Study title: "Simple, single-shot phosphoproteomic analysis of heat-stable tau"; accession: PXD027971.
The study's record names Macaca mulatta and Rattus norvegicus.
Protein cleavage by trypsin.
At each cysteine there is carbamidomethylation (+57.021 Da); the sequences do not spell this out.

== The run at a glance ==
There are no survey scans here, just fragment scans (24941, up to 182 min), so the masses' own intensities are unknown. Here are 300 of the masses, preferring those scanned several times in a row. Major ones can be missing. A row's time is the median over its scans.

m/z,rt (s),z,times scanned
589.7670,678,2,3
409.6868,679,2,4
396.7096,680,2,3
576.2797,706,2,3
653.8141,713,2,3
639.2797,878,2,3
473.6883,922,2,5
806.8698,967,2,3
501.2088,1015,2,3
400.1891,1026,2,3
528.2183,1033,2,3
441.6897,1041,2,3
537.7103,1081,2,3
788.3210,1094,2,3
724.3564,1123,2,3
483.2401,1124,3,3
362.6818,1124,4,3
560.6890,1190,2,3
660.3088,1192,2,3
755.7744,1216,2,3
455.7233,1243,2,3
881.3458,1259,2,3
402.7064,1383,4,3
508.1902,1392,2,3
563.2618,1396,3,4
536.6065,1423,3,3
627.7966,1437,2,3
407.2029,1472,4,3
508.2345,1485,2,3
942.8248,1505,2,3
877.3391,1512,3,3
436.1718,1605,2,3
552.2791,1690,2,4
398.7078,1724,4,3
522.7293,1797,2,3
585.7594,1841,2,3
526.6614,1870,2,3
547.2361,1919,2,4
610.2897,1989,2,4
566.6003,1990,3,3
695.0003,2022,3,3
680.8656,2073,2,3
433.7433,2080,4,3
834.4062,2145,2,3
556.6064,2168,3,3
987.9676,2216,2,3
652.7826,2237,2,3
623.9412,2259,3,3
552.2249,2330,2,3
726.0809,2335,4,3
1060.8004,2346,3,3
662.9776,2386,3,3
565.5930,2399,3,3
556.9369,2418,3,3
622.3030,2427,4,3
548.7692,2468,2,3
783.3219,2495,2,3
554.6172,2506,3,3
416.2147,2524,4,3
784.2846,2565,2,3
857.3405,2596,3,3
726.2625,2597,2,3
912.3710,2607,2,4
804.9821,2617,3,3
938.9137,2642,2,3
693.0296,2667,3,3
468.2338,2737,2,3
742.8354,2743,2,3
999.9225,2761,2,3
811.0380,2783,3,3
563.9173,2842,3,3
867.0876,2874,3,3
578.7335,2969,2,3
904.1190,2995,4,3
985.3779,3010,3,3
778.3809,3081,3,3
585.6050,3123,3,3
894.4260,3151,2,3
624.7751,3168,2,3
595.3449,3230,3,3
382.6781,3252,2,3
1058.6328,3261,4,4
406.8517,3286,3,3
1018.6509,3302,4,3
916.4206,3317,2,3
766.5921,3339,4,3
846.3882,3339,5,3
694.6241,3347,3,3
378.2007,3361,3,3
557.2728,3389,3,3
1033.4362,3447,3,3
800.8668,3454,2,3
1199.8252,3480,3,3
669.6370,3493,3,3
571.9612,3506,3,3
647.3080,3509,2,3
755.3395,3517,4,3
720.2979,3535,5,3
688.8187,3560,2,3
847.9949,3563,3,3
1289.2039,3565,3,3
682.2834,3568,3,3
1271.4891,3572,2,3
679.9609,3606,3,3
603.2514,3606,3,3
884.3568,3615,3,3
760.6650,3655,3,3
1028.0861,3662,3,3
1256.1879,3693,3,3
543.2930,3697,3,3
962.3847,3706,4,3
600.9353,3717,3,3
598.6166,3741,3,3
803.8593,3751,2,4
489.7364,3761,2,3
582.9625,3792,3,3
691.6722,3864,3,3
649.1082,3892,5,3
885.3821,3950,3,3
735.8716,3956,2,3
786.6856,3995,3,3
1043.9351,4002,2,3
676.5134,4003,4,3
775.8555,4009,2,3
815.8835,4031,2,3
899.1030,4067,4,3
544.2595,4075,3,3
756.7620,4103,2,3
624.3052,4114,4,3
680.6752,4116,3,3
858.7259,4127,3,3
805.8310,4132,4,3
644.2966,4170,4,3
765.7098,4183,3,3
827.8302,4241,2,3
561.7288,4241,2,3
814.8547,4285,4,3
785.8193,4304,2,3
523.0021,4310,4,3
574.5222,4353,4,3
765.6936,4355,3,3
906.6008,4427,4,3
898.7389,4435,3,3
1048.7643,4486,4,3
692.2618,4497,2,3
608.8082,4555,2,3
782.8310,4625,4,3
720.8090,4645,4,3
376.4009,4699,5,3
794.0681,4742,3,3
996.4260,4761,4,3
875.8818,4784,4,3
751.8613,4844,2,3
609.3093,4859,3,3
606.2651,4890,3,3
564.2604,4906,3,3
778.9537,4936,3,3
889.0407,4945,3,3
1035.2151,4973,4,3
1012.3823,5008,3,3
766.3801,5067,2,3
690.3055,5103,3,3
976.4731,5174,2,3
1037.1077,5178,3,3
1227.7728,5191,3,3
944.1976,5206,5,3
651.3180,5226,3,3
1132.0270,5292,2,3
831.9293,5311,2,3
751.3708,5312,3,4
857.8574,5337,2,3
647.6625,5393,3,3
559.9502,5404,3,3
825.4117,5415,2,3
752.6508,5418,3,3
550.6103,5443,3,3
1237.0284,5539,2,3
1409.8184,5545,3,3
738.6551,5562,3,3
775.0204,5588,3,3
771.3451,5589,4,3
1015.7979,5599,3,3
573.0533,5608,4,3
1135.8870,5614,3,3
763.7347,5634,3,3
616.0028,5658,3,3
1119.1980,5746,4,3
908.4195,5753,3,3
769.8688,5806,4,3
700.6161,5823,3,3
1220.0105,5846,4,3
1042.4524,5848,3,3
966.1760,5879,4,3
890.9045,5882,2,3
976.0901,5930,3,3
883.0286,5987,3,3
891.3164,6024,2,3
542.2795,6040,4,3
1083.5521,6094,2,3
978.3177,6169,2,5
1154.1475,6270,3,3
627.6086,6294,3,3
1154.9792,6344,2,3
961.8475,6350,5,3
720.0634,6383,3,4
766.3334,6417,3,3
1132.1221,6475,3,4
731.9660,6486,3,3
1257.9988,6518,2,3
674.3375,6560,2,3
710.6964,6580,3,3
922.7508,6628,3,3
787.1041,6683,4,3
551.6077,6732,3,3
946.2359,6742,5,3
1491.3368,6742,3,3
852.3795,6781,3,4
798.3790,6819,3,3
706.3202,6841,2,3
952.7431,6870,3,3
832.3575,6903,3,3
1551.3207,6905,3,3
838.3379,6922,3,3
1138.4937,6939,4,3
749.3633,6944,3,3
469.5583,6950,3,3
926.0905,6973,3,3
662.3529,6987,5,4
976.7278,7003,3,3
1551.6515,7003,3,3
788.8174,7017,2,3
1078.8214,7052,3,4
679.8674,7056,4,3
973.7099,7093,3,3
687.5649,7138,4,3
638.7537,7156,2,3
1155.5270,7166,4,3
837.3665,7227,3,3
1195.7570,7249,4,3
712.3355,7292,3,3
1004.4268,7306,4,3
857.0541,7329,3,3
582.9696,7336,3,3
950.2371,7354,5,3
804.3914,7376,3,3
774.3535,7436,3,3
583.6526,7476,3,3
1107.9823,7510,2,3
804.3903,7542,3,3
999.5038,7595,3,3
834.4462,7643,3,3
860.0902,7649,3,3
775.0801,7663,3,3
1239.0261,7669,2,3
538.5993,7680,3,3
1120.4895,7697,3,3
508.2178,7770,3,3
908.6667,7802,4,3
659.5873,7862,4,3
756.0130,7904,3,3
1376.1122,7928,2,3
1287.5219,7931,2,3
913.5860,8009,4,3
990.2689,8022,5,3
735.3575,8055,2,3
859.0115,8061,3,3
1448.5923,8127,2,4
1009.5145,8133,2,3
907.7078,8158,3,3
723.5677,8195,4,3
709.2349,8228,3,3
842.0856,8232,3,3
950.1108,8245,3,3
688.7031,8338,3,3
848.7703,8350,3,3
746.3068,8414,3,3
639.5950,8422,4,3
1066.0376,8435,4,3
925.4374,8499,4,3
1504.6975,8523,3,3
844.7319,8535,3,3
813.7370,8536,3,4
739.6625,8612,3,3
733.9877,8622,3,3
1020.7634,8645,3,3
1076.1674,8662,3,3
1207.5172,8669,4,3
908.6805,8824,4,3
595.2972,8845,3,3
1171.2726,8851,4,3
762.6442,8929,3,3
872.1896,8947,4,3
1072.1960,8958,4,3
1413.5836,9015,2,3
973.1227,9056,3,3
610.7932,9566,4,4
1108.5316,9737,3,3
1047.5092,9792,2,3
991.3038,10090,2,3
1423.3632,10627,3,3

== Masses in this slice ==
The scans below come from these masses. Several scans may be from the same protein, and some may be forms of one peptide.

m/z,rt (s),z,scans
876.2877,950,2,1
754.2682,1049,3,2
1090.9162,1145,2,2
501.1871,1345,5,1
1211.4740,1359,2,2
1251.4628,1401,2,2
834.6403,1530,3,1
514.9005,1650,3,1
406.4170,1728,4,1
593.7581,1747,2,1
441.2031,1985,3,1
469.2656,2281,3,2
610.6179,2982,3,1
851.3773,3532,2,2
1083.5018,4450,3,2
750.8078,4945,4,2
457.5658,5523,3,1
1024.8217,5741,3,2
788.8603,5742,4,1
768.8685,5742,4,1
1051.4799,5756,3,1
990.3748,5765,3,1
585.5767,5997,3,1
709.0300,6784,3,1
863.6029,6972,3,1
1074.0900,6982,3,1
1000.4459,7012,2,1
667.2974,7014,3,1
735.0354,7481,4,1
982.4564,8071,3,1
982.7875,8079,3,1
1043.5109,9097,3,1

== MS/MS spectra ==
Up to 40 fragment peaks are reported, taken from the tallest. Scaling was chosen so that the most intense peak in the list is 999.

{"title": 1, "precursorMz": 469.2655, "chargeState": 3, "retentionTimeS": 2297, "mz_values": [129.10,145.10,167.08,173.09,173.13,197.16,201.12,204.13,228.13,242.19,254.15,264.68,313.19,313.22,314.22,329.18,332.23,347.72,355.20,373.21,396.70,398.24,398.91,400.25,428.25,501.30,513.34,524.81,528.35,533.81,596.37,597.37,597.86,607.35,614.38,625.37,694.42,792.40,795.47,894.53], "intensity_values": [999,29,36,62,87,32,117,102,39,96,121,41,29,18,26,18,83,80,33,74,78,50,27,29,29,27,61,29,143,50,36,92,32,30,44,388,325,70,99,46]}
Top candidate: LKATVTPS[Phospho]PVKGK (0.99)
Fragment assignments: 129.10 y1-H2O, 145.10 internal AT-CO, 173.09 internal AT, 173.13 internal TV-CO, 201.12 internal TV, 204.13 y2, 242.19 b2, 264.68 y5²⁺, 313.22 b3, 314.22 y3-H2O, 332.23 y3, 373.21 internal ATVT, 396.70 y7²⁺, 398.24 y8-H3PO4²⁺, 400.25 internal KATV, 513.34 b5, 528.35 y5, 533.81 y11-H3PO4²⁺, 596.37 b6-H2O, 597.37 y6-H3PO4, 597.86 y12-H3PO4²⁺, 614.38 b6, 792.40 y7, 795.47 y8-H3PO4, 894.53 y9-H3PO4

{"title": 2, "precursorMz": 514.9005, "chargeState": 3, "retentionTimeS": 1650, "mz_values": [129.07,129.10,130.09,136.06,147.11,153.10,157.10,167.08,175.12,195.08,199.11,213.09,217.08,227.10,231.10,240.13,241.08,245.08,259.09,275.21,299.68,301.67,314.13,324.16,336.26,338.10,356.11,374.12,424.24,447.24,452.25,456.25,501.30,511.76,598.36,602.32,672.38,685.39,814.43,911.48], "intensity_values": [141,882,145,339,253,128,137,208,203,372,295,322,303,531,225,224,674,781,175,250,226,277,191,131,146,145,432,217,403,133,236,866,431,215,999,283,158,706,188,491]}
Top candidate: EEDEEPESPPEKK (0.99)
Fragment assignments: 129.10 y1-H2O, 130.09 y1-NH3, 147.11 y1, 199.11 internal EP-CO, 217.08 internal ES, 227.10 internal EP, 231.10 a2, 241.08 b2-H2O, 245.08 internal ED, 259.09 b2, 275.21 y2, 299.68 y5²⁺, 314.13 internal PES, 324.16 internal PPE, 356.11 b3-H2O, 374.12 b3, 447.24 y8-H2O²⁺, 452.25 internal PPEK, 456.25 y8²⁺, 501.30 y4, 511.76 y9-H2O²⁺, 598.36 y5, 685.39 y6, 814.43 y7, 911.48 y8

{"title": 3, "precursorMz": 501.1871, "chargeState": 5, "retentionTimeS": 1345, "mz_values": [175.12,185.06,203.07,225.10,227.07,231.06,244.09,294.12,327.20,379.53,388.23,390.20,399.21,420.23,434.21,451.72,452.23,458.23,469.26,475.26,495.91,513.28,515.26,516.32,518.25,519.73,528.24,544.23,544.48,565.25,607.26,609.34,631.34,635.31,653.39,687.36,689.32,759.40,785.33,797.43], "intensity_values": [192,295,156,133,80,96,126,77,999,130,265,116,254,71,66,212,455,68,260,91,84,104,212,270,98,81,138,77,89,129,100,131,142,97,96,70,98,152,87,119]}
Top candidate: DDSHS[Phospho]AEDS[Phospho]EDEKEDHKNVR (0.35); or DDS[Phospho]HSAEDS[Phospho]EDEKEDHKNVR (0.30); or DDS[Phospho]HS[Phospho]AEDSEDEKEDHKNVR (0.25)
Fragment assignments, taking the likeliest candidate: 175.12 y1, 203.07 a2, 231.06 b2, 327.20 y5²⁺, 388.23 y3, 513.28 y8²⁺, 516.32 y4, 635.31 y10²⁺, 653.39 y5

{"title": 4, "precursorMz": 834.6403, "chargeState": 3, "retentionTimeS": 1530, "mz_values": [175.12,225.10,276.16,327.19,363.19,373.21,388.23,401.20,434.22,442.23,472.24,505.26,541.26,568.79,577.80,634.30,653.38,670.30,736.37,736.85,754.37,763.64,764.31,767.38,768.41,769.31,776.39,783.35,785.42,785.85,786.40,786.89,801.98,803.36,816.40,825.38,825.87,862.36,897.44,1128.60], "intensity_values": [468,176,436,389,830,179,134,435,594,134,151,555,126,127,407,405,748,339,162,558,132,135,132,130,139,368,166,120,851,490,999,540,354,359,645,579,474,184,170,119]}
Top candidate: DDS[Phospho]HS[Phospho]AEDSEDEKEDHKNVR (0.40); or DDSHS[Phospho]AEDS[Phospho]EDEKEDHKNVR (0.30); or DDS[Phospho]HSAEDS[Phospho]EDEKEDHKNVR (0.15)
Fragment assignments, taking the likeliest candidate: 175.12 y1, 327.19 y5²⁺, 388.23 y3, 568.79 y9-H2O²⁺, 577.80 y9²⁺, 653.38 y5, 768.41 y6, 801.98 parent-H3PO4³⁺, 897.44 y7

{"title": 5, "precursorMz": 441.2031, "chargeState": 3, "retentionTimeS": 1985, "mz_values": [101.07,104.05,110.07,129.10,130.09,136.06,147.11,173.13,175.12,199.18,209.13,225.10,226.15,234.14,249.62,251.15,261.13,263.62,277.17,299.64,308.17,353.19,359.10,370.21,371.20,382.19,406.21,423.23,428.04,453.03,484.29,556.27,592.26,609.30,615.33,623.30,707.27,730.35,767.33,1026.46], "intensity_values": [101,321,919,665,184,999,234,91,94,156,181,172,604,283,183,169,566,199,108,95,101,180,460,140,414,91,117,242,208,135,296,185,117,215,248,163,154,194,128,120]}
Top candidate: KPS[Phospho]QADMLHSK (0.99)
Fragment assignments: 101.07 immonium Q, 104.05 immonium M, 110.07 immonium H, 129.10 y1-H2O, 130.09 y1-NH3, 147.11 y1, 209.13 b2-NH3, 225.10 internal HS, 226.15 b2, 234.14 y2, 251.15 internal LH, 308.17 y5²⁺, 353.19 y3-H2O, 371.20 y3, 382.19 internal MLH, 423.23 b4-H3PO4, 484.29 y4, 609.30 b6-H3PO4, 615.33 y5, 707.27 b6, 730.35 y6

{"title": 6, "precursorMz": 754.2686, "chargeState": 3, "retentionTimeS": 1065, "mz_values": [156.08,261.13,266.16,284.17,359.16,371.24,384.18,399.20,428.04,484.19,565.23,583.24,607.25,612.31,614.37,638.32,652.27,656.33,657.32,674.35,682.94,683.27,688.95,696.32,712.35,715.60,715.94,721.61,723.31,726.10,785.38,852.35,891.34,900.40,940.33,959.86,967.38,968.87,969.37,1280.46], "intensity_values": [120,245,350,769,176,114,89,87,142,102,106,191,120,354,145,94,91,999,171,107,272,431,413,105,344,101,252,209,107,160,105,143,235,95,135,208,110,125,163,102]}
Top candidate: KDDSHS[Phospho]AEDS[Phospho]EDEKEDHK (0.90); or KDDS[Phospho]HSAEDS[Phospho]EDEKEDHK (0.05)
Fragment assignments, taking the likeliest candidate: 266.16 y2-H2O, 284.17 y2, 359.16 b3, 384.18 y6-H2O²⁺, 399.20 y3, 484.19 b9-H3PO4²⁺, 565.23 b5-H2O, 583.24 b5, 607.25 y10-H3PO4²⁺, 638.32 y5-H2O, 652.27 b6-H3PO4, 656.33 y5, 721.61 parent-H3PO4³⁺, 723.31 b7-H3PO4, 785.38 y6, 852.35 b8-H3PO4, 900.40 y7, 940.33 b16-H3PO4²⁺, 967.38 b9-H3PO4

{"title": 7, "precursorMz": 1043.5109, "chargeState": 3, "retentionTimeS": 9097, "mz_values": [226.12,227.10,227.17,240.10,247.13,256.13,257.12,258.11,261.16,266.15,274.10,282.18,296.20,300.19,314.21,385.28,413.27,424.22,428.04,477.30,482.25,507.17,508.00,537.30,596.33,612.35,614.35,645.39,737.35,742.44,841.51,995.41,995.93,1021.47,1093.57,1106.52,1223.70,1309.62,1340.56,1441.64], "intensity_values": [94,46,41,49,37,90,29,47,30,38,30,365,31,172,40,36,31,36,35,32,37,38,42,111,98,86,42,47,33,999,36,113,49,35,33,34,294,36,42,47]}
Top candidate: VSLLFEDDVDSGGSLFGS[Phospho]PPTSVPPATTKK (0.50); or VSLLFEDDVDSGGS[Phospho]LFGSPPTSVPPATTKK (0.05)
Fragment assignments, taking the likeliest candidate: 227.17 internal LL, 261.16 internal LF, 266.15 internal PPA, 282.18 b3-H2O, 296.20 internal SLL-H2O, 300.19 b3, 314.21 internal SLL, 385.28 a4, 413.27 b4, 477.30 y4, 507.17 internal FEDD, 596.33 internal PPATTK, 612.35 y12²⁺, 645.39 y6, 742.44 y7, 841.51 y8, 1223.70 y12, 1309.62 y26-H3PO4²⁺

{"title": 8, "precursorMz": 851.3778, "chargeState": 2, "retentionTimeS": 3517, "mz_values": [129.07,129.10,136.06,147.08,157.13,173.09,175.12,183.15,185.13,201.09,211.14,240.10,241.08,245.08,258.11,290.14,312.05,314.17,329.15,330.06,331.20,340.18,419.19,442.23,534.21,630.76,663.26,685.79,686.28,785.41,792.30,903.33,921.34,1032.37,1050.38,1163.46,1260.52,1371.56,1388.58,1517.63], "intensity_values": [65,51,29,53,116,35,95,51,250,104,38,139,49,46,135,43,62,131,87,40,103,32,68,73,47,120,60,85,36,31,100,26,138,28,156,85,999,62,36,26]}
Top candidate: IAEQPLEEEEDEDR (0.99)
Fragment assignments: 157.13 a2, 173.09 internal AE-CO, 175.12 y1, 183.15 internal PL-CO, 185.13 b2, 201.09 internal AE, 211.14 internal PL, 240.10 internal EQ-H2O, 245.08 internal ED, 258.11 internal EQ, 290.14 y2, 314.17 b3, 329.15 internal AEQ, 340.18 internal PLE, 419.19 y3, 442.23 b4, 534.21 y4, 630.76 y10²⁺, 663.26 y5, 685.79 y11-H2O²⁺, 686.28 y11-NH3²⁺, 792.30 y6, 903.33 y7-H2O, 921.34 y7, 1032.37 y8-H2O, 1050.38 y8, 1163.46 y9, 1260.52 y10, 1371.56 y11-NH3, 1388.58 y11, 1517.63 y12

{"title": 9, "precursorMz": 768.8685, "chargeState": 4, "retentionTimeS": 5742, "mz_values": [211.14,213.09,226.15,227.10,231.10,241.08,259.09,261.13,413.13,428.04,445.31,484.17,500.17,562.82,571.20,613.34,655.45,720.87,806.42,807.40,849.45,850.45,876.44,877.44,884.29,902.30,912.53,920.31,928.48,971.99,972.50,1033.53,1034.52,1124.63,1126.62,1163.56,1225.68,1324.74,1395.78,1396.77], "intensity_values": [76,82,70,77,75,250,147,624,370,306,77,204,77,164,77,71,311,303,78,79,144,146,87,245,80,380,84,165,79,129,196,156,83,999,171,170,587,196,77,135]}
Top candidate: EEGDASEDSPLSSASSQAVTPDEQPILGKK (0.90)
Fragment assignments: 211.14 internal PL, 213.09 internal PD, 231.10 a2, 241.08 b2-H2O, 259.09 b2, 413.13 b4-H2O, 445.31 y4, 484.17 b5-H2O, 562.82 y10²⁺, 571.20 b6-H2O, 613.34 y11²⁺, 655.45 y6, 849.45 y16²⁺, 902.30 b9-H2O, 912.53 y8, 920.31 b9, 928.48 y18²⁺, 971.99 y19²⁺, 972.50 y19²⁺ M+1, 1124.63 y10, 1225.68 y11, 1324.74 y12, 1395.78 y13

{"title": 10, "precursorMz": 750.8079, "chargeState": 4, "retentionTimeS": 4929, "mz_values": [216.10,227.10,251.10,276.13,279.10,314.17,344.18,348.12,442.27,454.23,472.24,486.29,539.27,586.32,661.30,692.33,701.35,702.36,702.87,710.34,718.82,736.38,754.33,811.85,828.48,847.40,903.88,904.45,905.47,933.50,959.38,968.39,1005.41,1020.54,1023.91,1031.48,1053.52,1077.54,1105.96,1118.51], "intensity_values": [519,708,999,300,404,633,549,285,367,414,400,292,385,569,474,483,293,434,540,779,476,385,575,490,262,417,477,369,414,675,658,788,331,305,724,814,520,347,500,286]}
Top candidate: VVDYSQFQES[Phospho]DDADEDYGRDSGPPTK (0.90)
Fragment assignments: 314.17 b3, 442.27 y4, 539.27 y10²⁺, 586.32 y6, 661.30 y12²⁺, 692.33 b6, 701.35 y7, 718.82 y13²⁺, 754.33 y14²⁺, 811.85 y15²⁺, 903.88 y17-H3PO4²⁺, 968.39 y18-H3PO4²⁺, 1077.54 y10, 1105.96 y20-H3PO4²⁺

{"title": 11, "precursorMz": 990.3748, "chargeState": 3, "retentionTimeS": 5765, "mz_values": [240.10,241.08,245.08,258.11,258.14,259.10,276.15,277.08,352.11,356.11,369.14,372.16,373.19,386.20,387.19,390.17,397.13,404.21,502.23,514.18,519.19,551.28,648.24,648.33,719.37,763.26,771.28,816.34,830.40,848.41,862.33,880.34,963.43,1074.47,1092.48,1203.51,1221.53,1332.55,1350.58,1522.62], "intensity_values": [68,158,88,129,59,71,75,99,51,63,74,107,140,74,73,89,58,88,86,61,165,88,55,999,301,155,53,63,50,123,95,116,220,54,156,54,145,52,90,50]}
Top candidate: EM[Oxidation]LM[Oxidation]EDVGS[Phospho]EEEQEEEDEAPFQEK (0.99)
Fragment assignments: 240.10 internal EQ-H2O, 245.08 internal ED, 258.11 internal EQ, 258.14 y2-H2O, 276.15 y2, 277.08 b2, 372.16 b3-H2O, 373.19 internal PFQ, 386.20 y3-H2O, 387.19 y3-NH3, 390.17 b3, 404.21 y3, 502.23 internal PFQE, 519.19 b4-H2O, 551.28 y4, 648.24 b5-H2O, 648.33 y5, 719.37 y6, 763.26 b6-H2O, 816.34 b7-CH4SO, 830.40 y7-H2O, 848.41 y7, 862.33 b7-H2O, 880.34 b7, 963.43 y8, 1074.47 y9-H2O, 1092.48 y9, 1203.51 y10-H2O, 1221.53 y10, 1332.55 y11-H2O, 1350.58 y11

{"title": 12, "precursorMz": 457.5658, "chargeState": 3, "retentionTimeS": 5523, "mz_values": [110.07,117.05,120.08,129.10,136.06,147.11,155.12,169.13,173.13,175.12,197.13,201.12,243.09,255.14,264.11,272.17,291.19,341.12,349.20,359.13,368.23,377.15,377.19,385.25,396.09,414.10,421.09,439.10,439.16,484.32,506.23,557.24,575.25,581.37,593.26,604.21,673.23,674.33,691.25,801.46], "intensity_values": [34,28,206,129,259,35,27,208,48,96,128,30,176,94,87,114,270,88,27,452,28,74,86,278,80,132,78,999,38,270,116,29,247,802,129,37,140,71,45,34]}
Top candidate: S[Phospho]HGLESVPVLPR (0.99)
Fragment assignments: 110.07 immonium H, 169.13 internal VP-CO, 175.12 y1, 197.13 internal VP, 255.14 y2-NH3, 264.11 b3-H3PO4, 272.17 y2, 291.19 y5²⁺, 368.23 y3-NH3, 377.19 b4-H3PO4, 385.25 y3, 484.32 y4, 506.23 b5-H3PO4, 581.37 y5, 593.26 b6-H3PO4, 604.21 b5, 673.23 b6-H2O, 691.25 b6

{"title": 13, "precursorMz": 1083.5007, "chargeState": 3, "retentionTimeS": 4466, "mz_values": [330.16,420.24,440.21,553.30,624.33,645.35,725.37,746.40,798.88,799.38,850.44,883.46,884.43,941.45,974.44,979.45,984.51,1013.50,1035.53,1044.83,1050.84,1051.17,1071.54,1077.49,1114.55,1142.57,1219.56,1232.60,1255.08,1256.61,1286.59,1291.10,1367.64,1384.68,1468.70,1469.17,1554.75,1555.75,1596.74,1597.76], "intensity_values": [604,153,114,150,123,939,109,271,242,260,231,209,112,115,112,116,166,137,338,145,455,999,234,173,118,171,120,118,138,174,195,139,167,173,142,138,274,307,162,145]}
Top candidate: TIDLGAAAHYTGDKAS[Phospho]PDQNASTHTPQSSVK (0.99)
Fragment assignments: 330.16 b3, 420.24 y4, 553.30 b6-H2O, 624.33 b7-H2O, 645.35 y6, 746.40 y7, 798.88 y15²⁺, 799.38 y15²⁺ M+1, 850.44 b9, 883.46 y8, 984.51 y9, 1013.50 b10, 1050.84 parent-H3PO4³⁺, 1051.17 parent-H3PO4³⁺ M+1, 1071.54 y10, 1077.49 parent-H2O³⁺, 1114.55 b11, 1142.57 y11, 1219.56 y23-H3PO4²⁺, 1255.08 y24-H3PO4²⁺, 1256.61 y12, 1286.59 b13, 1367.64 y13-NH3, 1384.68 y13, 1468.70 b15-NH3, 1554.75 b16-H3PO4, 1555.75 b16-H3PO4 M+1

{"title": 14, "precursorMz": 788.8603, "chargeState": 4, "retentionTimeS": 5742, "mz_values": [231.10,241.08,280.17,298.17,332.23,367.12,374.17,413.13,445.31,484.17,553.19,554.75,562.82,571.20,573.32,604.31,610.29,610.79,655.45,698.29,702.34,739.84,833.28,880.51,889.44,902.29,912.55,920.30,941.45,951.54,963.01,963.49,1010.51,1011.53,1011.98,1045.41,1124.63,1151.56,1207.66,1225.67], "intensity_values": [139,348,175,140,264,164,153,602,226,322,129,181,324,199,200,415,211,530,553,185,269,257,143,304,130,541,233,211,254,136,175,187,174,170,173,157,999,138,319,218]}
Top candidate: EEGDASEDSPLSSASS[Phospho]QAVTPDEQPILGKK (0.35); or EEGDASEDSPLSSAS[Phospho]SQAVTPDEQPILGKK (0.30); or EEGDASEDSPLSSASSQAVT[Phospho]PDEQPILGKK (0.15)
Fragment assignments, taking the likeliest candidate: 231.10 a2, 241.08 b2-H2O, 280.17 internal SPL-H2O, 298.17 internal SPL, 332.23 y3, 413.13 b4-H2O, 445.31 y4, 484.17 b5-H2O, 562.82 y10²⁺, 571.20 b6-H2O, 655.45 y6, 833.28 b8, 889.44 y16²⁺, 902.29 b9-H2O, 912.55 y8, 920.30 b9, 963.01 y19-H3PO4²⁺, 1011.98 y19²⁺, 1124.63 y10, 1151.56 y22-H2O²⁺, 1207.66 y11-H2O, 1225.67 y11

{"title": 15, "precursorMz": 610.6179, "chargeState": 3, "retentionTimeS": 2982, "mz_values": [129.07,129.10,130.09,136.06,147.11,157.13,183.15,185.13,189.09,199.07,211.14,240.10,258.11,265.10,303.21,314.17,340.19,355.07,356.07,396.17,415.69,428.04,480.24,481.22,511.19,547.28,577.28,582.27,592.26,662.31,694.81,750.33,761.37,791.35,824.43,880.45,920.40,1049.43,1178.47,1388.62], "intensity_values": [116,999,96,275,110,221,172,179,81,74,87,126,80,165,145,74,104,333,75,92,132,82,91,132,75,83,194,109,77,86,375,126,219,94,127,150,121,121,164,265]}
Relative to scan 8, the neutral mass is about 128.09 Da heavier. Shared peaks include that scan's b2 and b3. Moved by the same mass: that scan's y1 to 303.21 (y2 here), y3 to 547.28 (y4 here), y4 to 662.31 (y5 here), y5 to 791.35 (y6 here), y6 to 920.40 (y7 here).
Top candidate: IAEQPLEEEEDEDRK (0.99)
Fragment assignments: 129.10 y1-H2O, 130.09 y1-NH3, 147.11 y1, 157.13 a2, 185.13 b2, 303.21 y2, 314.17 b3, 340.19 internal PLE, 547.28 y4, 662.31 y5, 694.81 y11²⁺, 750.33 y12-NH3²⁺, 791.35 y6, 920.40 y7, 1049.43 y8, 1178.47 y9, 1388.62 y11

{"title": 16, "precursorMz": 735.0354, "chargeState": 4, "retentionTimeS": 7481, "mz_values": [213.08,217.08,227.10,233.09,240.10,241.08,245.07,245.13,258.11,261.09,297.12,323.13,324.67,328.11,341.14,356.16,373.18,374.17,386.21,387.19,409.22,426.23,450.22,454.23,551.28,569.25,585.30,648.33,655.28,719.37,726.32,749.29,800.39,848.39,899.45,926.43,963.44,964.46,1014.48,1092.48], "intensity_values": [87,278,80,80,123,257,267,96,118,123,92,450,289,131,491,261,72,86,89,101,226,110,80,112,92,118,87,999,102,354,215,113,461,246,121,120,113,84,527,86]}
Compared with scan 11, the neutral mass is about 31.99 Da lighter. Shared peaks include that scan's y4, y5, y6, y8 and y9.
Top candidate: EMLMEDVGS[Phospho]EEEQEEEDEAPFQEK (0.90)
Fragment assignments: 233.09 a2, 261.09 b2, 324.67 y5²⁺, 356.16 b3-H2O, 373.18 internal PFQ, 374.17 b3, 386.21 y3-H2O, 387.19 y3-NH3, 551.28 y4, 648.33 y5, 719.37 y6, 749.29 b6, 963.44 y8, 1092.48 y9

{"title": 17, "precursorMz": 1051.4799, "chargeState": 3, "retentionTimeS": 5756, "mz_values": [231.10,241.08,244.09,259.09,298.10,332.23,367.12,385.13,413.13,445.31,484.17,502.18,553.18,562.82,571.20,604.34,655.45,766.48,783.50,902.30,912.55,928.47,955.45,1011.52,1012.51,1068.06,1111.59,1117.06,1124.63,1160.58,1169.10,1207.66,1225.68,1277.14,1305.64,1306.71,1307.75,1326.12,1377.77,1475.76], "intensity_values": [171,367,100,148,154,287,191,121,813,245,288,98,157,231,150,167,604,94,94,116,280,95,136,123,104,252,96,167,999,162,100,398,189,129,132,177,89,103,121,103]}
Against scan 9, this peptide measures about 79.97 Da heavier. The peaks in common include that scan's b2, y4, y6, y8, y10 and y10²⁺. Shifted by that mass: that scan's y11 to 1305.64, y13 to 1475.76.
Top candidate: EEGDASEDSPLSSASSQAVT[Phospho]PDEQPILGKK (0.90)
Fragment assignments: 231.10 a2, 241.08 b2-H2O, 244.09 internal GDA, 259.09 b2, 298.10 b3-H2O, 332.23 y3, 413.13 b4-H2O, 445.31 y4, 484.17 b5-H2O, 502.18 b5, 562.82 y10²⁺, 571.20 b6-H2O, 604.34 y11-H3PO4²⁺, 655.45 y6, 766.48 y7-NH3, 783.50 y7, 902.30 b9-H2O, 912.55 y8, 1068.06 y21-H3PO4²⁺, 1111.59 y22-H3PO4²⁺, 1117.06 y21²⁺, 1124.63 y10, 1160.58 y22²⁺, 1169.10 y23-H3PO4²⁺, 1207.66 y11-H3PO4, 1277.14 y25-H3PO4²⁺, 1305.64 y11, 1326.12 y25²⁺, 1377.77 y13-H3PO4, 1475.76 y13

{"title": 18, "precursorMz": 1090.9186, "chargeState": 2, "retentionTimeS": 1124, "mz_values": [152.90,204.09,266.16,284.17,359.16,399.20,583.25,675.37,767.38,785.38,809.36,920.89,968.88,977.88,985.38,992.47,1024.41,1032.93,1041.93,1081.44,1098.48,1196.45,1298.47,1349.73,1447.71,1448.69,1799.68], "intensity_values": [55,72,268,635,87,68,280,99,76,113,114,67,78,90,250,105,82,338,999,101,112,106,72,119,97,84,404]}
Relative to scan 6, the neutral mass is about 79.96 Da lighter. The peaks in common include scan 6's b3, b5, y2, y3 and y6.
Top candidate: KDDSHSAEDS[Phospho]EDEKEDHK (0.90)
Fragment assignments: 266.16 y2-H2O, 284.17 y2, 359.16 b3, 399.20 y3, 583.25 b5, 767.38 y6-H2O, 785.38 y6, 968.88 b17-H3PO4²⁺, 977.88 y17-H3PO4²⁺, 985.38 b9, 1041.93 parent-H3PO4²⁺, 1098.48 y9-H3PO4, 1196.45 y9, 1298.47 b12-H3PO4, 1799.68 b16-H3PO4

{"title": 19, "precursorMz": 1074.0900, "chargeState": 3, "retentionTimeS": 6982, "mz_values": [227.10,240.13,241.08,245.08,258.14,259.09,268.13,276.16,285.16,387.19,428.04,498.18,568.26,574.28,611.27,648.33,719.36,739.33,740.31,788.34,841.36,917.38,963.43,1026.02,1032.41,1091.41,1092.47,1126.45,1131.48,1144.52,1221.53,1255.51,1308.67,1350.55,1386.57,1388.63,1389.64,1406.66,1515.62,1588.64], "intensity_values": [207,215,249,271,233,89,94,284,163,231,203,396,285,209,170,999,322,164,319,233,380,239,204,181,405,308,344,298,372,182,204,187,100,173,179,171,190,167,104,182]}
Compared with scan 11, the neutral mass is about 251.15 Da heavier. Shared peaks include scan 11's y2, y5, y6, y8, y9, y10 and y11. Moved by the same mass: that scan's b7 to 1131.48 (b9 here).
Top candidate: [Gln->pyro-Glu]-QREM[Oxidation]LMEDVGS[Phospho]EEEQEEEDEAPFQEK (0.55); or [Gln->pyro-Glu]-QREMLM[Oxidation]EDVGS[Phospho]EEEQEEEDEAPFQEK (0.40)
Fragment assignments, taking the likeliest candidate: 241.08 internal EE-H2O, 245.08 internal ED, 258.14 y2-H2O, 259.09 internal EE, 276.16 y2, 387.19 y3-NH3, 611.27 y10²⁺, 648.33 y5, 719.36 y6, 788.34 b6, 917.38 b7, 963.43 y8, 1032.41 b8, 1092.47 y9, 1131.48 b9, 1221.53 y10, 1350.55 y11, 1386.57 b12-H3PO4, 1515.62 b13-H3PO4

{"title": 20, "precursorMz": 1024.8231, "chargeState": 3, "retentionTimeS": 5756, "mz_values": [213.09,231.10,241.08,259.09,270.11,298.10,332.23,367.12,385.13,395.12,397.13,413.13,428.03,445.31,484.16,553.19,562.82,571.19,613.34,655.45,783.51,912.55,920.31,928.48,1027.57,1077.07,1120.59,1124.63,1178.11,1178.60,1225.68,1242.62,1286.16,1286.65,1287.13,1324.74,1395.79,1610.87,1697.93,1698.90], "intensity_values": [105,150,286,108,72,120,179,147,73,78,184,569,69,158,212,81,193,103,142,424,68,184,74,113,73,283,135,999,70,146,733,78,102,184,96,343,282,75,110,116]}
Same neutral mass as scan 9, at another charge and at about the same time. Recurring here: that scan's y8, y10, y10²⁺, y11, y11²⁺, y12, y13 and y18²⁺.
Top candidate: EEGDASEDSPLSSASSQAVTPDEQPILGKK (0.99)
Fragment assignments: 213.09 internal PD, 231.10 a2, 241.08 b2-H2O, 259.09 b2, 298.10 b3-H2O, 332.23 y3, 413.13 b4-H2O, 445.31 y4, 484.16 b5-H2O, 562.82 y10²⁺, 571.19 b6-H2O, 613.34 y11²⁺, 655.45 y6, 783.51 y7, 912.55 y8, 920.31 b9, 928.48 y18²⁺, 1027.57 y9, 1077.07 y21²⁺, 1120.59 y22²⁺, 1124.63 y10, 1178.11 y23²⁺, 1178.60 y23²⁺ M+1, 1225.68 y11, 1242.62 y24²⁺, 1286.16 y25²⁺, 1324.74 y12, 1395.79 y13, 1610.87 y15, 1697.93 y16

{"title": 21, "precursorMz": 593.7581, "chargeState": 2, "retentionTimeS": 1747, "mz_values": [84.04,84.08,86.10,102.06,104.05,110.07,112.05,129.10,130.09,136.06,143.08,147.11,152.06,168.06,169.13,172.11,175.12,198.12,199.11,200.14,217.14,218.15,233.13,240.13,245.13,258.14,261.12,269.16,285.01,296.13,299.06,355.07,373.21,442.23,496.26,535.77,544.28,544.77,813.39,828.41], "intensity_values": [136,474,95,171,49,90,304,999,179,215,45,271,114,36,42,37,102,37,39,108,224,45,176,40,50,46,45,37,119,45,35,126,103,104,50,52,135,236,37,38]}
Top candidate: unidentified

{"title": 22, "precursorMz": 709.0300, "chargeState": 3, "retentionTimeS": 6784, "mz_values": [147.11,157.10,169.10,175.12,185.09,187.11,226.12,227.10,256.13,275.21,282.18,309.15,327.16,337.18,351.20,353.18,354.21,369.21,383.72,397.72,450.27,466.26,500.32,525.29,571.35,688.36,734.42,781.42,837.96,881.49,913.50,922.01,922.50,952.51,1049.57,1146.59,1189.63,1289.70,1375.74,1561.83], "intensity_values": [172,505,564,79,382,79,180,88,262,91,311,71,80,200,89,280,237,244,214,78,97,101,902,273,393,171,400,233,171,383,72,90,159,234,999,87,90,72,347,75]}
Top candidate: PSPAISVSVS[Phospho]APAFYAPQKK (0.70); or PSPAISVS[Phospho]VSAPAFYAPQKK (0.25)
Fragment assignments, taking the likeliest candidate: 147.11 y1, 157.10 a2, 169.10 internal PA, 185.09 b2, 187.11 internal SV, 226.12 internal PQ, 256.13 internal SPA, 275.21 y2, 282.18 internal PAI, 353.18 b4, 354.21 internal PQK, 369.21 internal SPAI, 466.26 b5, 500.32 y4, 525.29 y9²⁺, 571.35 y5, 688.36 y13-H3PO4²⁺, 734.42 y6, 781.42 y15-H3PO4²⁺, 837.96 y16-H3PO4²⁺, 881.49 y7, 922.01 y18-H3PO4²⁺, 922.50 y18-H3PO4²⁺ M+1, 952.51 y8, 1049.57 y9, 1189.63 y11-H3PO4, 1375.74 y13-H3PO4, 1561.83 y15-H3PO4

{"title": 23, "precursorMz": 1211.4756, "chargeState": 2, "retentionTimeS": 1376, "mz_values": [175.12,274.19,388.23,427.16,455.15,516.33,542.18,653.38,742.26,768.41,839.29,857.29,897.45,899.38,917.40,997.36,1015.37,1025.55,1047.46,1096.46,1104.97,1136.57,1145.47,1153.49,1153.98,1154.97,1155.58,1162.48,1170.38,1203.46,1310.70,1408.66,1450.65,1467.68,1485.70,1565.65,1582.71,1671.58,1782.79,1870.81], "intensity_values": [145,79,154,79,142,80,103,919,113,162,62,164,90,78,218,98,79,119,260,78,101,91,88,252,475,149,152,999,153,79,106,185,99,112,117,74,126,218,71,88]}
Top candidate: DDSHSAEDS[Phospho]EDEKEDHKNVR (0.99)
Fragment assignments: 175.12 y1, 274.19 y2, 388.23 y3, 427.16 a4, 455.15 b4, 516.33 y4, 542.18 b5, 653.38 y5, 742.26 b7, 768.41 y6, 839.29 b8-H2O, 857.29 b8, 897.45 y7, 1025.55 y8, 1047.46 y18-H3PO4²⁺, 1104.97 y19-H3PO4²⁺, 1136.57 y9-H2O, 1162.48 parent-H3PO4²⁺, 1170.38 b11-H3PO4, 1467.68 y12-H3PO4, 1565.65 y12, 1582.71 y13-H3PO4, 1671.58 b15-H3PO4, 1782.79 y15-H3PO4

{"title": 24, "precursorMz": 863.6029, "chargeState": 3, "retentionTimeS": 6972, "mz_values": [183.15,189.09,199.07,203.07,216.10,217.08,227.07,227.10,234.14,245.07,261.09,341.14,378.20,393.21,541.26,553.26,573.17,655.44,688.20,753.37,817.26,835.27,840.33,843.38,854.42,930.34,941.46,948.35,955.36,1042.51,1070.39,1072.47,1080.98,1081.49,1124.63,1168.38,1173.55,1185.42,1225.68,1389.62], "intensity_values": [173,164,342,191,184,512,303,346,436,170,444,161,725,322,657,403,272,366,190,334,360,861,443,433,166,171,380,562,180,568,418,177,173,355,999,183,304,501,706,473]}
Top candidate: DSGS[Phospho]DEDFLMEDDDDS[Phospho]DYGSSK (0.90); or DS[Phospho]GSDEDFLMEDDDDS[Phospho]DYGSSK (0.10)
Fragment assignments, taking the likeliest candidate: 203.07 b2, 234.14 y2, 378.20 y4, 541.26 y5, 573.17 b6-H3PO4, 688.20 b7-H3PO4, 835.27 b8-H3PO4, 840.33 y8-H3PO4, 948.35 b9-H3PO4, 955.36 y9-H3PO4, 1070.39 y10-H3PO4, 1185.42 y11-H3PO4

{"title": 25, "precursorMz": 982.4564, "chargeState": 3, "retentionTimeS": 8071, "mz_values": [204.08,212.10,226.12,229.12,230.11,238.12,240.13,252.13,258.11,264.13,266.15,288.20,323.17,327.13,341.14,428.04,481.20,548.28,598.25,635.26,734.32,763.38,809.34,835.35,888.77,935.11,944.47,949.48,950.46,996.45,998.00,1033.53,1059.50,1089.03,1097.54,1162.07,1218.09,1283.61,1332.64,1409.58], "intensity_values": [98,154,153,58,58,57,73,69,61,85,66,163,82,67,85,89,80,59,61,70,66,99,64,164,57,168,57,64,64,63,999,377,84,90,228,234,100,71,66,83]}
Top candidate: TT[Phospho]PDQEQAPASGPVWERPWSVEEIR (0.70); or T[Phospho]TPDQEQAPASGPVWERPWSVEEIR (0.20)
Fragment assignments, taking the likeliest candidate: 229.12 internal VE, 230.11 internal QE-CO, 240.13 internal APA, 258.11 internal QE, 288.20 y2, 341.14 internal PDQ, 949.48 y16²⁺, 998.00 y17²⁺, 1033.53 y18²⁺, 1089.03 y19-NH3²⁺, 1097.54 y19²⁺, 1162.07 y20²⁺, 1283.61 y22²⁺

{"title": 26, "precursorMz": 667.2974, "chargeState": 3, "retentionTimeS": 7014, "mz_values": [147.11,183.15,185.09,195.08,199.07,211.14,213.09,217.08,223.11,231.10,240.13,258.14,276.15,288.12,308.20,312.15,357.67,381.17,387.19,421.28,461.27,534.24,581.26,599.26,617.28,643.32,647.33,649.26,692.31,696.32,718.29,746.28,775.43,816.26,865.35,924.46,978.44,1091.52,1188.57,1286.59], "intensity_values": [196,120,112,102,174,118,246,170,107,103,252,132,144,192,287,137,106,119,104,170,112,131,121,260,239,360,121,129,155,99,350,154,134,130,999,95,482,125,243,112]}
Top candidate: ETVSEAPPLLFS[Phospho]DEEEK (0.99)
Fragment assignments: 147.11 y1, 183.15 internal PL-CO, 199.07 internal SE-H2O, 211.14 internal PL, 213.09 b2-H2O, 217.08 internal SE, 231.10 b2, 258.14 y2-H2O, 276.15 y2, 288.12 internal SEA, 308.20 internal PPL, 312.15 b3-H2O, 387.19 y3-H2O, 421.28 internal PPLL, 534.24 y4, 599.26 b6-H2O, 617.28 b6, 643.32 y11-H3PO4²⁺, 649.26 y5, 692.31 y11²⁺, 696.32 b7-H2O, 718.29 y6-H3PO4, 816.26 y6, 865.35 y7-H3PO4, 924.46 b9, 978.44 y8-H3PO4, 1091.52 y9-H3PO4, 1188.57 y10-H3PO4

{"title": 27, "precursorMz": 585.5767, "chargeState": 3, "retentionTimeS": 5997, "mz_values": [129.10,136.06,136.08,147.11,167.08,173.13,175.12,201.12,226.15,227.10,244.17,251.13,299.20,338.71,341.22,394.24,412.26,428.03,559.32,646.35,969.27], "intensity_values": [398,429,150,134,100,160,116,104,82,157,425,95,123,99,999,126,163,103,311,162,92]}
Top candidate: T[Phospho]PSDDEEDNLFAPPK (0.65); or TPS[Phospho]DDEEDNLFAPPK (0.25)
Fragment assignments, taking the likeliest candidate: 129.10 y1-H2O, 147.11 y1, 226.15 y2-H2O, 244.17 y2, 341.22 y3, 394.24 y4-H2O, 412.26 y4, 559.32 y5, 969.27 b8

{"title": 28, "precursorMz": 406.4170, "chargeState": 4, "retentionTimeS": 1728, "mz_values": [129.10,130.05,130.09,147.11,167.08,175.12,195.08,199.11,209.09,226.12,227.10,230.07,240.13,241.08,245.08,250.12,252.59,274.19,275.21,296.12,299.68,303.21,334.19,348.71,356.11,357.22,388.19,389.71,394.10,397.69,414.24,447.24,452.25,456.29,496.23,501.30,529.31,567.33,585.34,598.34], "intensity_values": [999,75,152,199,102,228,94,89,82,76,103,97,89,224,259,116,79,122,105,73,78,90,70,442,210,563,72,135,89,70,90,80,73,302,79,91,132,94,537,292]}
Compared with scan 2, this peptide measures about 79.96 Da heavier. The peaks in common include scan 2's y1, y2, y4 and y5²⁺. Moved by the same mass, divided by the ion's charge: scan 2's y8²⁺ to 496.23.
Top candidate: EEDEEPES[Phospho]PPEKK (0.99)
Fragment assignments: 129.10 y1-H2O, 130.09 y1-NH3, 147.11 y1, 241.08 b2-H2O, 275.21 y2, 299.68 y5²⁺, 334.19 y6-H3PO4²⁺, 356.11 b3-H2O, 447.24 y8-H3PO4²⁺, 496.23 y8²⁺, 501.30 y4

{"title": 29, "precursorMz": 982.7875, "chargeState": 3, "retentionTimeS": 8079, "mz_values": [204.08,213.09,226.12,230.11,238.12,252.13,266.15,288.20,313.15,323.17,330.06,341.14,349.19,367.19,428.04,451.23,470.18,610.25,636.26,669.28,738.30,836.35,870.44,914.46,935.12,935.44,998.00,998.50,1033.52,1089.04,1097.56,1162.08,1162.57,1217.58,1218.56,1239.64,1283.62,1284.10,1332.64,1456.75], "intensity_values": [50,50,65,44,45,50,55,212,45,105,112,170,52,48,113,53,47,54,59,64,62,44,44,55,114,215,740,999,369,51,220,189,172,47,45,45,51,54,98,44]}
Top candidate: TT[Phospho]PDQEQAPASGPVWERPWSVEEIR picked at isotope +1 (0.70); or T[Phospho]TPDQEQAPASGPVWERPWSVEEIR picked at isotope +1 (0.20)
Fragment assignments, taking the likeliest candidate: 213.09 internal PD, 288.20 y2, 313.15 internal PASG, 341.14 internal PDQ, 451.23 y7-NH3²⁺, 470.18 internal PDQE, 669.28 internal PDQEQA, 870.44 y14²⁺, 998.00 y17²⁺, 998.50 y8-NH3, 1033.52 y18²⁺, 1089.04 y19-NH3²⁺, 1097.56 y19²⁺, 1162.08 y20²⁺, 1217.58 y21-NH3²⁺, 1283.62 y22²⁺

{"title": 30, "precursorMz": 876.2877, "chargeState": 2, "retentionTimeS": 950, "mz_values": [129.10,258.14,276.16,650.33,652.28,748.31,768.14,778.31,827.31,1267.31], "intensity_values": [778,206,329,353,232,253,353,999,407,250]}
Top candidate: KDDSHS[Phospho]AEDS[Phospho]EDEK (0.25); or KDDS[Phospho]HSAEDS[Phospho]EDEK (0.25); or KDDS[Phospho]HS[Phospho]AEDSEDEK (0.10)
Fragment assignments, taking the likeliest candidate: 129.10 y1-H2O, 258.14 y2-H2O, 276.16 y2, 652.28 b6-H3PO4, 827.31 parent-H3PO4²⁺

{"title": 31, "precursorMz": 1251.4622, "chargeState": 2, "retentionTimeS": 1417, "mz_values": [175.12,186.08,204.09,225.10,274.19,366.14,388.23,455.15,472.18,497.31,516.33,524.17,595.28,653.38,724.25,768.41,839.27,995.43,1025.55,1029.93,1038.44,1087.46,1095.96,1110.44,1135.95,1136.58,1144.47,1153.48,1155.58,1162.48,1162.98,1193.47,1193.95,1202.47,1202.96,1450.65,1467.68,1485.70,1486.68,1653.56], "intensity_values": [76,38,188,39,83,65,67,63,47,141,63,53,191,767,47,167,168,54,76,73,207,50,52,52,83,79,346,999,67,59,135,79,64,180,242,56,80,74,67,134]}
Compared with scan 23, the neutral mass is about 79.97 Da heavier. Recurring here: that scan's b4, y1, y2, y3, y4, y5, y6 and y8.
Top candidate: DDSHS[Phospho]AEDS[Phospho]EDEKEDHKNVR (0.90); or DDS[Phospho]HSAEDS[Phospho]EDEKEDHKNVR (0.05)
Fragment assignments, taking the likeliest candidate: 175.12 y1, 274.19 y2, 388.23 y3, 455.15 b4, 516.33 y4, 524.17 b5-H3PO4, 653.38 y5, 724.25 b7-H3PO4, 768.41 y6, 839.27 b8-H3PO4, 1025.55 y8, 1087.46 y18-H3PO4²⁺, 1136.58 y9-H2O, 1193.95 y19²⁺, 1202.47 parent-H3PO4²⁺, 1467.68 y12-H3PO4

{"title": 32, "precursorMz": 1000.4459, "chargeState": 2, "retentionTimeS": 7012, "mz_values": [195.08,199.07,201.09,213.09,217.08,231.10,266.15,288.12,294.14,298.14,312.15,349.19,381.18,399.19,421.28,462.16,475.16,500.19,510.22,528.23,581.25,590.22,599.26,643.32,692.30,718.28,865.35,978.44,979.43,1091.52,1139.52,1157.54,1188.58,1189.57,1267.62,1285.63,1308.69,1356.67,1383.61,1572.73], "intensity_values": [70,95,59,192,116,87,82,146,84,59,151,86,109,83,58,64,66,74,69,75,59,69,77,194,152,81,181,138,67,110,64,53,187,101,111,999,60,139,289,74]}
Top candidate: ETVSEAPPLLFS[Phospho]DEEEK (0.99)
Fragment assignments: 199.07 internal SE-H2O, 201.09 internal EA, 213.09 b2-H2O, 217.08 internal SE, 231.10 b2, 266.15 internal APP, 288.12 internal SEA, 298.14 internal EAP, 312.15 b3-H2O, 399.19 b4-H2O, 421.28 internal PPLL, 528.23 b5-H2O, 599.26 b6-H2O, 643.32 y11-H3PO4²⁺, 692.30 y11²⁺, 718.28 y6-H3PO4, 865.35 y7-H3PO4, 978.44 y8-H3PO4, 1091.52 y9-H3PO4, 1188.58 y10-H3PO4, 1285.63 y11-H3PO4, 1356.67 y12-H3PO4, 1383.61 y11, 1572.73 y14-H3PO4

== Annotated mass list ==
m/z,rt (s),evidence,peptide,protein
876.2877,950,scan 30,KDDSHS[Phospho]AEDS[Phospho]EDEK (only a guess),"NUCKS1, if the peptide is right"
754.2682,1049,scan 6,KDDSHS[Phospho]AEDS[Phospho]EDEKEDHK (site uncertain),NUCKS1
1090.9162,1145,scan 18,KDDSHSAEDS[Phospho]EDEKEDHK,NUCKS1
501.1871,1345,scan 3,DDSHS[Phospho]AEDS[Phospho]EDEKEDHKNVR (site uncertain),NUCKS1
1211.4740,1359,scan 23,DDSHSAEDS[Phospho]EDEKEDHKNVR,NUCKS1
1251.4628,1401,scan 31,DDSHS[Phospho]AEDS[Phospho]EDEKEDHKNVR (site uncertain),NUCKS1
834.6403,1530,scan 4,DDS[Phospho]HS[Phospho]AEDSEDEKEDHKNVR (site uncertain),NUCKS1
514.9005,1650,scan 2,EEDEEPESPPEKK,NUCKS1
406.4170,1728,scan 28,EEDEEPES[Phospho]PPEKK,NUCKS1
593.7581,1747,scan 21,not assigned,-
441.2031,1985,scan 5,KPS[Phospho]QADMLHSK,ERMN
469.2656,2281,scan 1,LKATVTPS[Phospho]PVKGK,NUCKS1
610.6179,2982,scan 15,IAEQPLEEEEDEDRK,ERMN
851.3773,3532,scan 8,IAEQPLEEEEDEDR,ERMN
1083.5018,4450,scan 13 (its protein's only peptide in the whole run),TIDLGAAAHYTGDKAS[Phospho]PDQNASTHTPQSSVK,CLINT1 (rests on one peptide)
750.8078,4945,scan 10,VVDYSQFQES[Phospho]DDADEDYGRDSGPPTK,NUCKS1
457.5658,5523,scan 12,S[Phospho]HGLESVPVLPR,FAM21/CAPZIP domain-containing protein (F7FAX7)
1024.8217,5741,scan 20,EEGDASEDSPLSSASSQAVTPDEQPILGKK,ERMN
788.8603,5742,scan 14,EEGDASEDSPLSSASS[Phospho]QAVTPDEQPILGKK (site uncertain),ERMN
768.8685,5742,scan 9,EEGDASEDSPLSSASSQAVTPDEQPILGKK,ERMN
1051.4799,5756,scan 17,EEGDASEDSPLSSASSQAVT[Phospho]PDEQPILGKK,ERMN
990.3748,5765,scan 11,EM[Oxidation]LM[Oxidation]EDVGS[Phospho]EEEQEEEDEAPFQEK,NUCKS1
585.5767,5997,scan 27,T[Phospho]PSDDEEDNLFAPPK (site uncertain),FAM21/CAPZIP domain-containing protein (F7FAX7)
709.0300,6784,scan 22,PSPAISVSVS[Phospho]APAFYAPQKK (site uncertain),ZYX
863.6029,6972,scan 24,DSGS[Phospho]DEDFLMEDDDDS[Phospho]DYGSSK (site uncertain),NUCKS1
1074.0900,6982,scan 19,[Gln->pyro-Glu]-QREM[Oxidation]LMEDVGS[Phospho]EEEQEEEDEAPFQEK (site uncertain),NUCKS1
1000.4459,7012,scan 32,ETVSEAPPLLFS[Phospho]DEEEK,FAM21/CAPZIP domain-containing protein (F7FAX7)
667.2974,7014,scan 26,ETVSEAPPLLFS[Phospho]DEEEK,FAM21/CAPZIP domain-containing protein (F7FAX7)
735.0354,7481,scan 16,EMLMEDVGS[Phospho]EEEQEEEDEAPFQEK,NUCKS1
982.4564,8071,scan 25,TT[Phospho]PDQEQAPASGPVWERPWSVEEIR (site uncertain),FAM21/CAPZIP domain-containing protein (F7FAX7)
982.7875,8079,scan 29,TT[Phospho]PDQEQAPASGPVWERPWSVEEIR picked at isotope +1 (site uncertain),FAM21/CAPZIP domain-containing protein (F7FAX7)
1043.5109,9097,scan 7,VSLLFEDDVDSGGSLFGS[Phospho]PPTSVPPATTKK (only a guess),"FAM21/CAPZIP domain-containing protein (F7FAX7), if the peptide is right"

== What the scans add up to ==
- Scans 1, 2, 3, 4, 6, 10, 11, 16, 18, 19, 23, 24, 28 and 31: 8 peptides of Nuclear casein kinase and cyclin dependent kinase substrate 1 (NUCKS1, A0A5F7ZFR6). These scans cover residues 15-40, 75-95, 108-155, 179-191 and 212-224 of its 248 residues. Scan 30 may belong here too.
- Scans 5, 8, 9, 14, 15, 17 and 20: 4 peptides of Ermin (ERMN, A0A1D5Q5I2). These scans cover residues 169-183, 199-209 and 254-283 of its 320 residues.
- Scans 12, 25, 26, 27, 29 and 32: 4 peptides of FAM21/CAPZIP domain-containing protein (LOC719082, F7FAX7). These scans cover residues 5-29, 331-345, 715-731 and 994-1005 of its 1335 residues. Scan 7 may belong here too.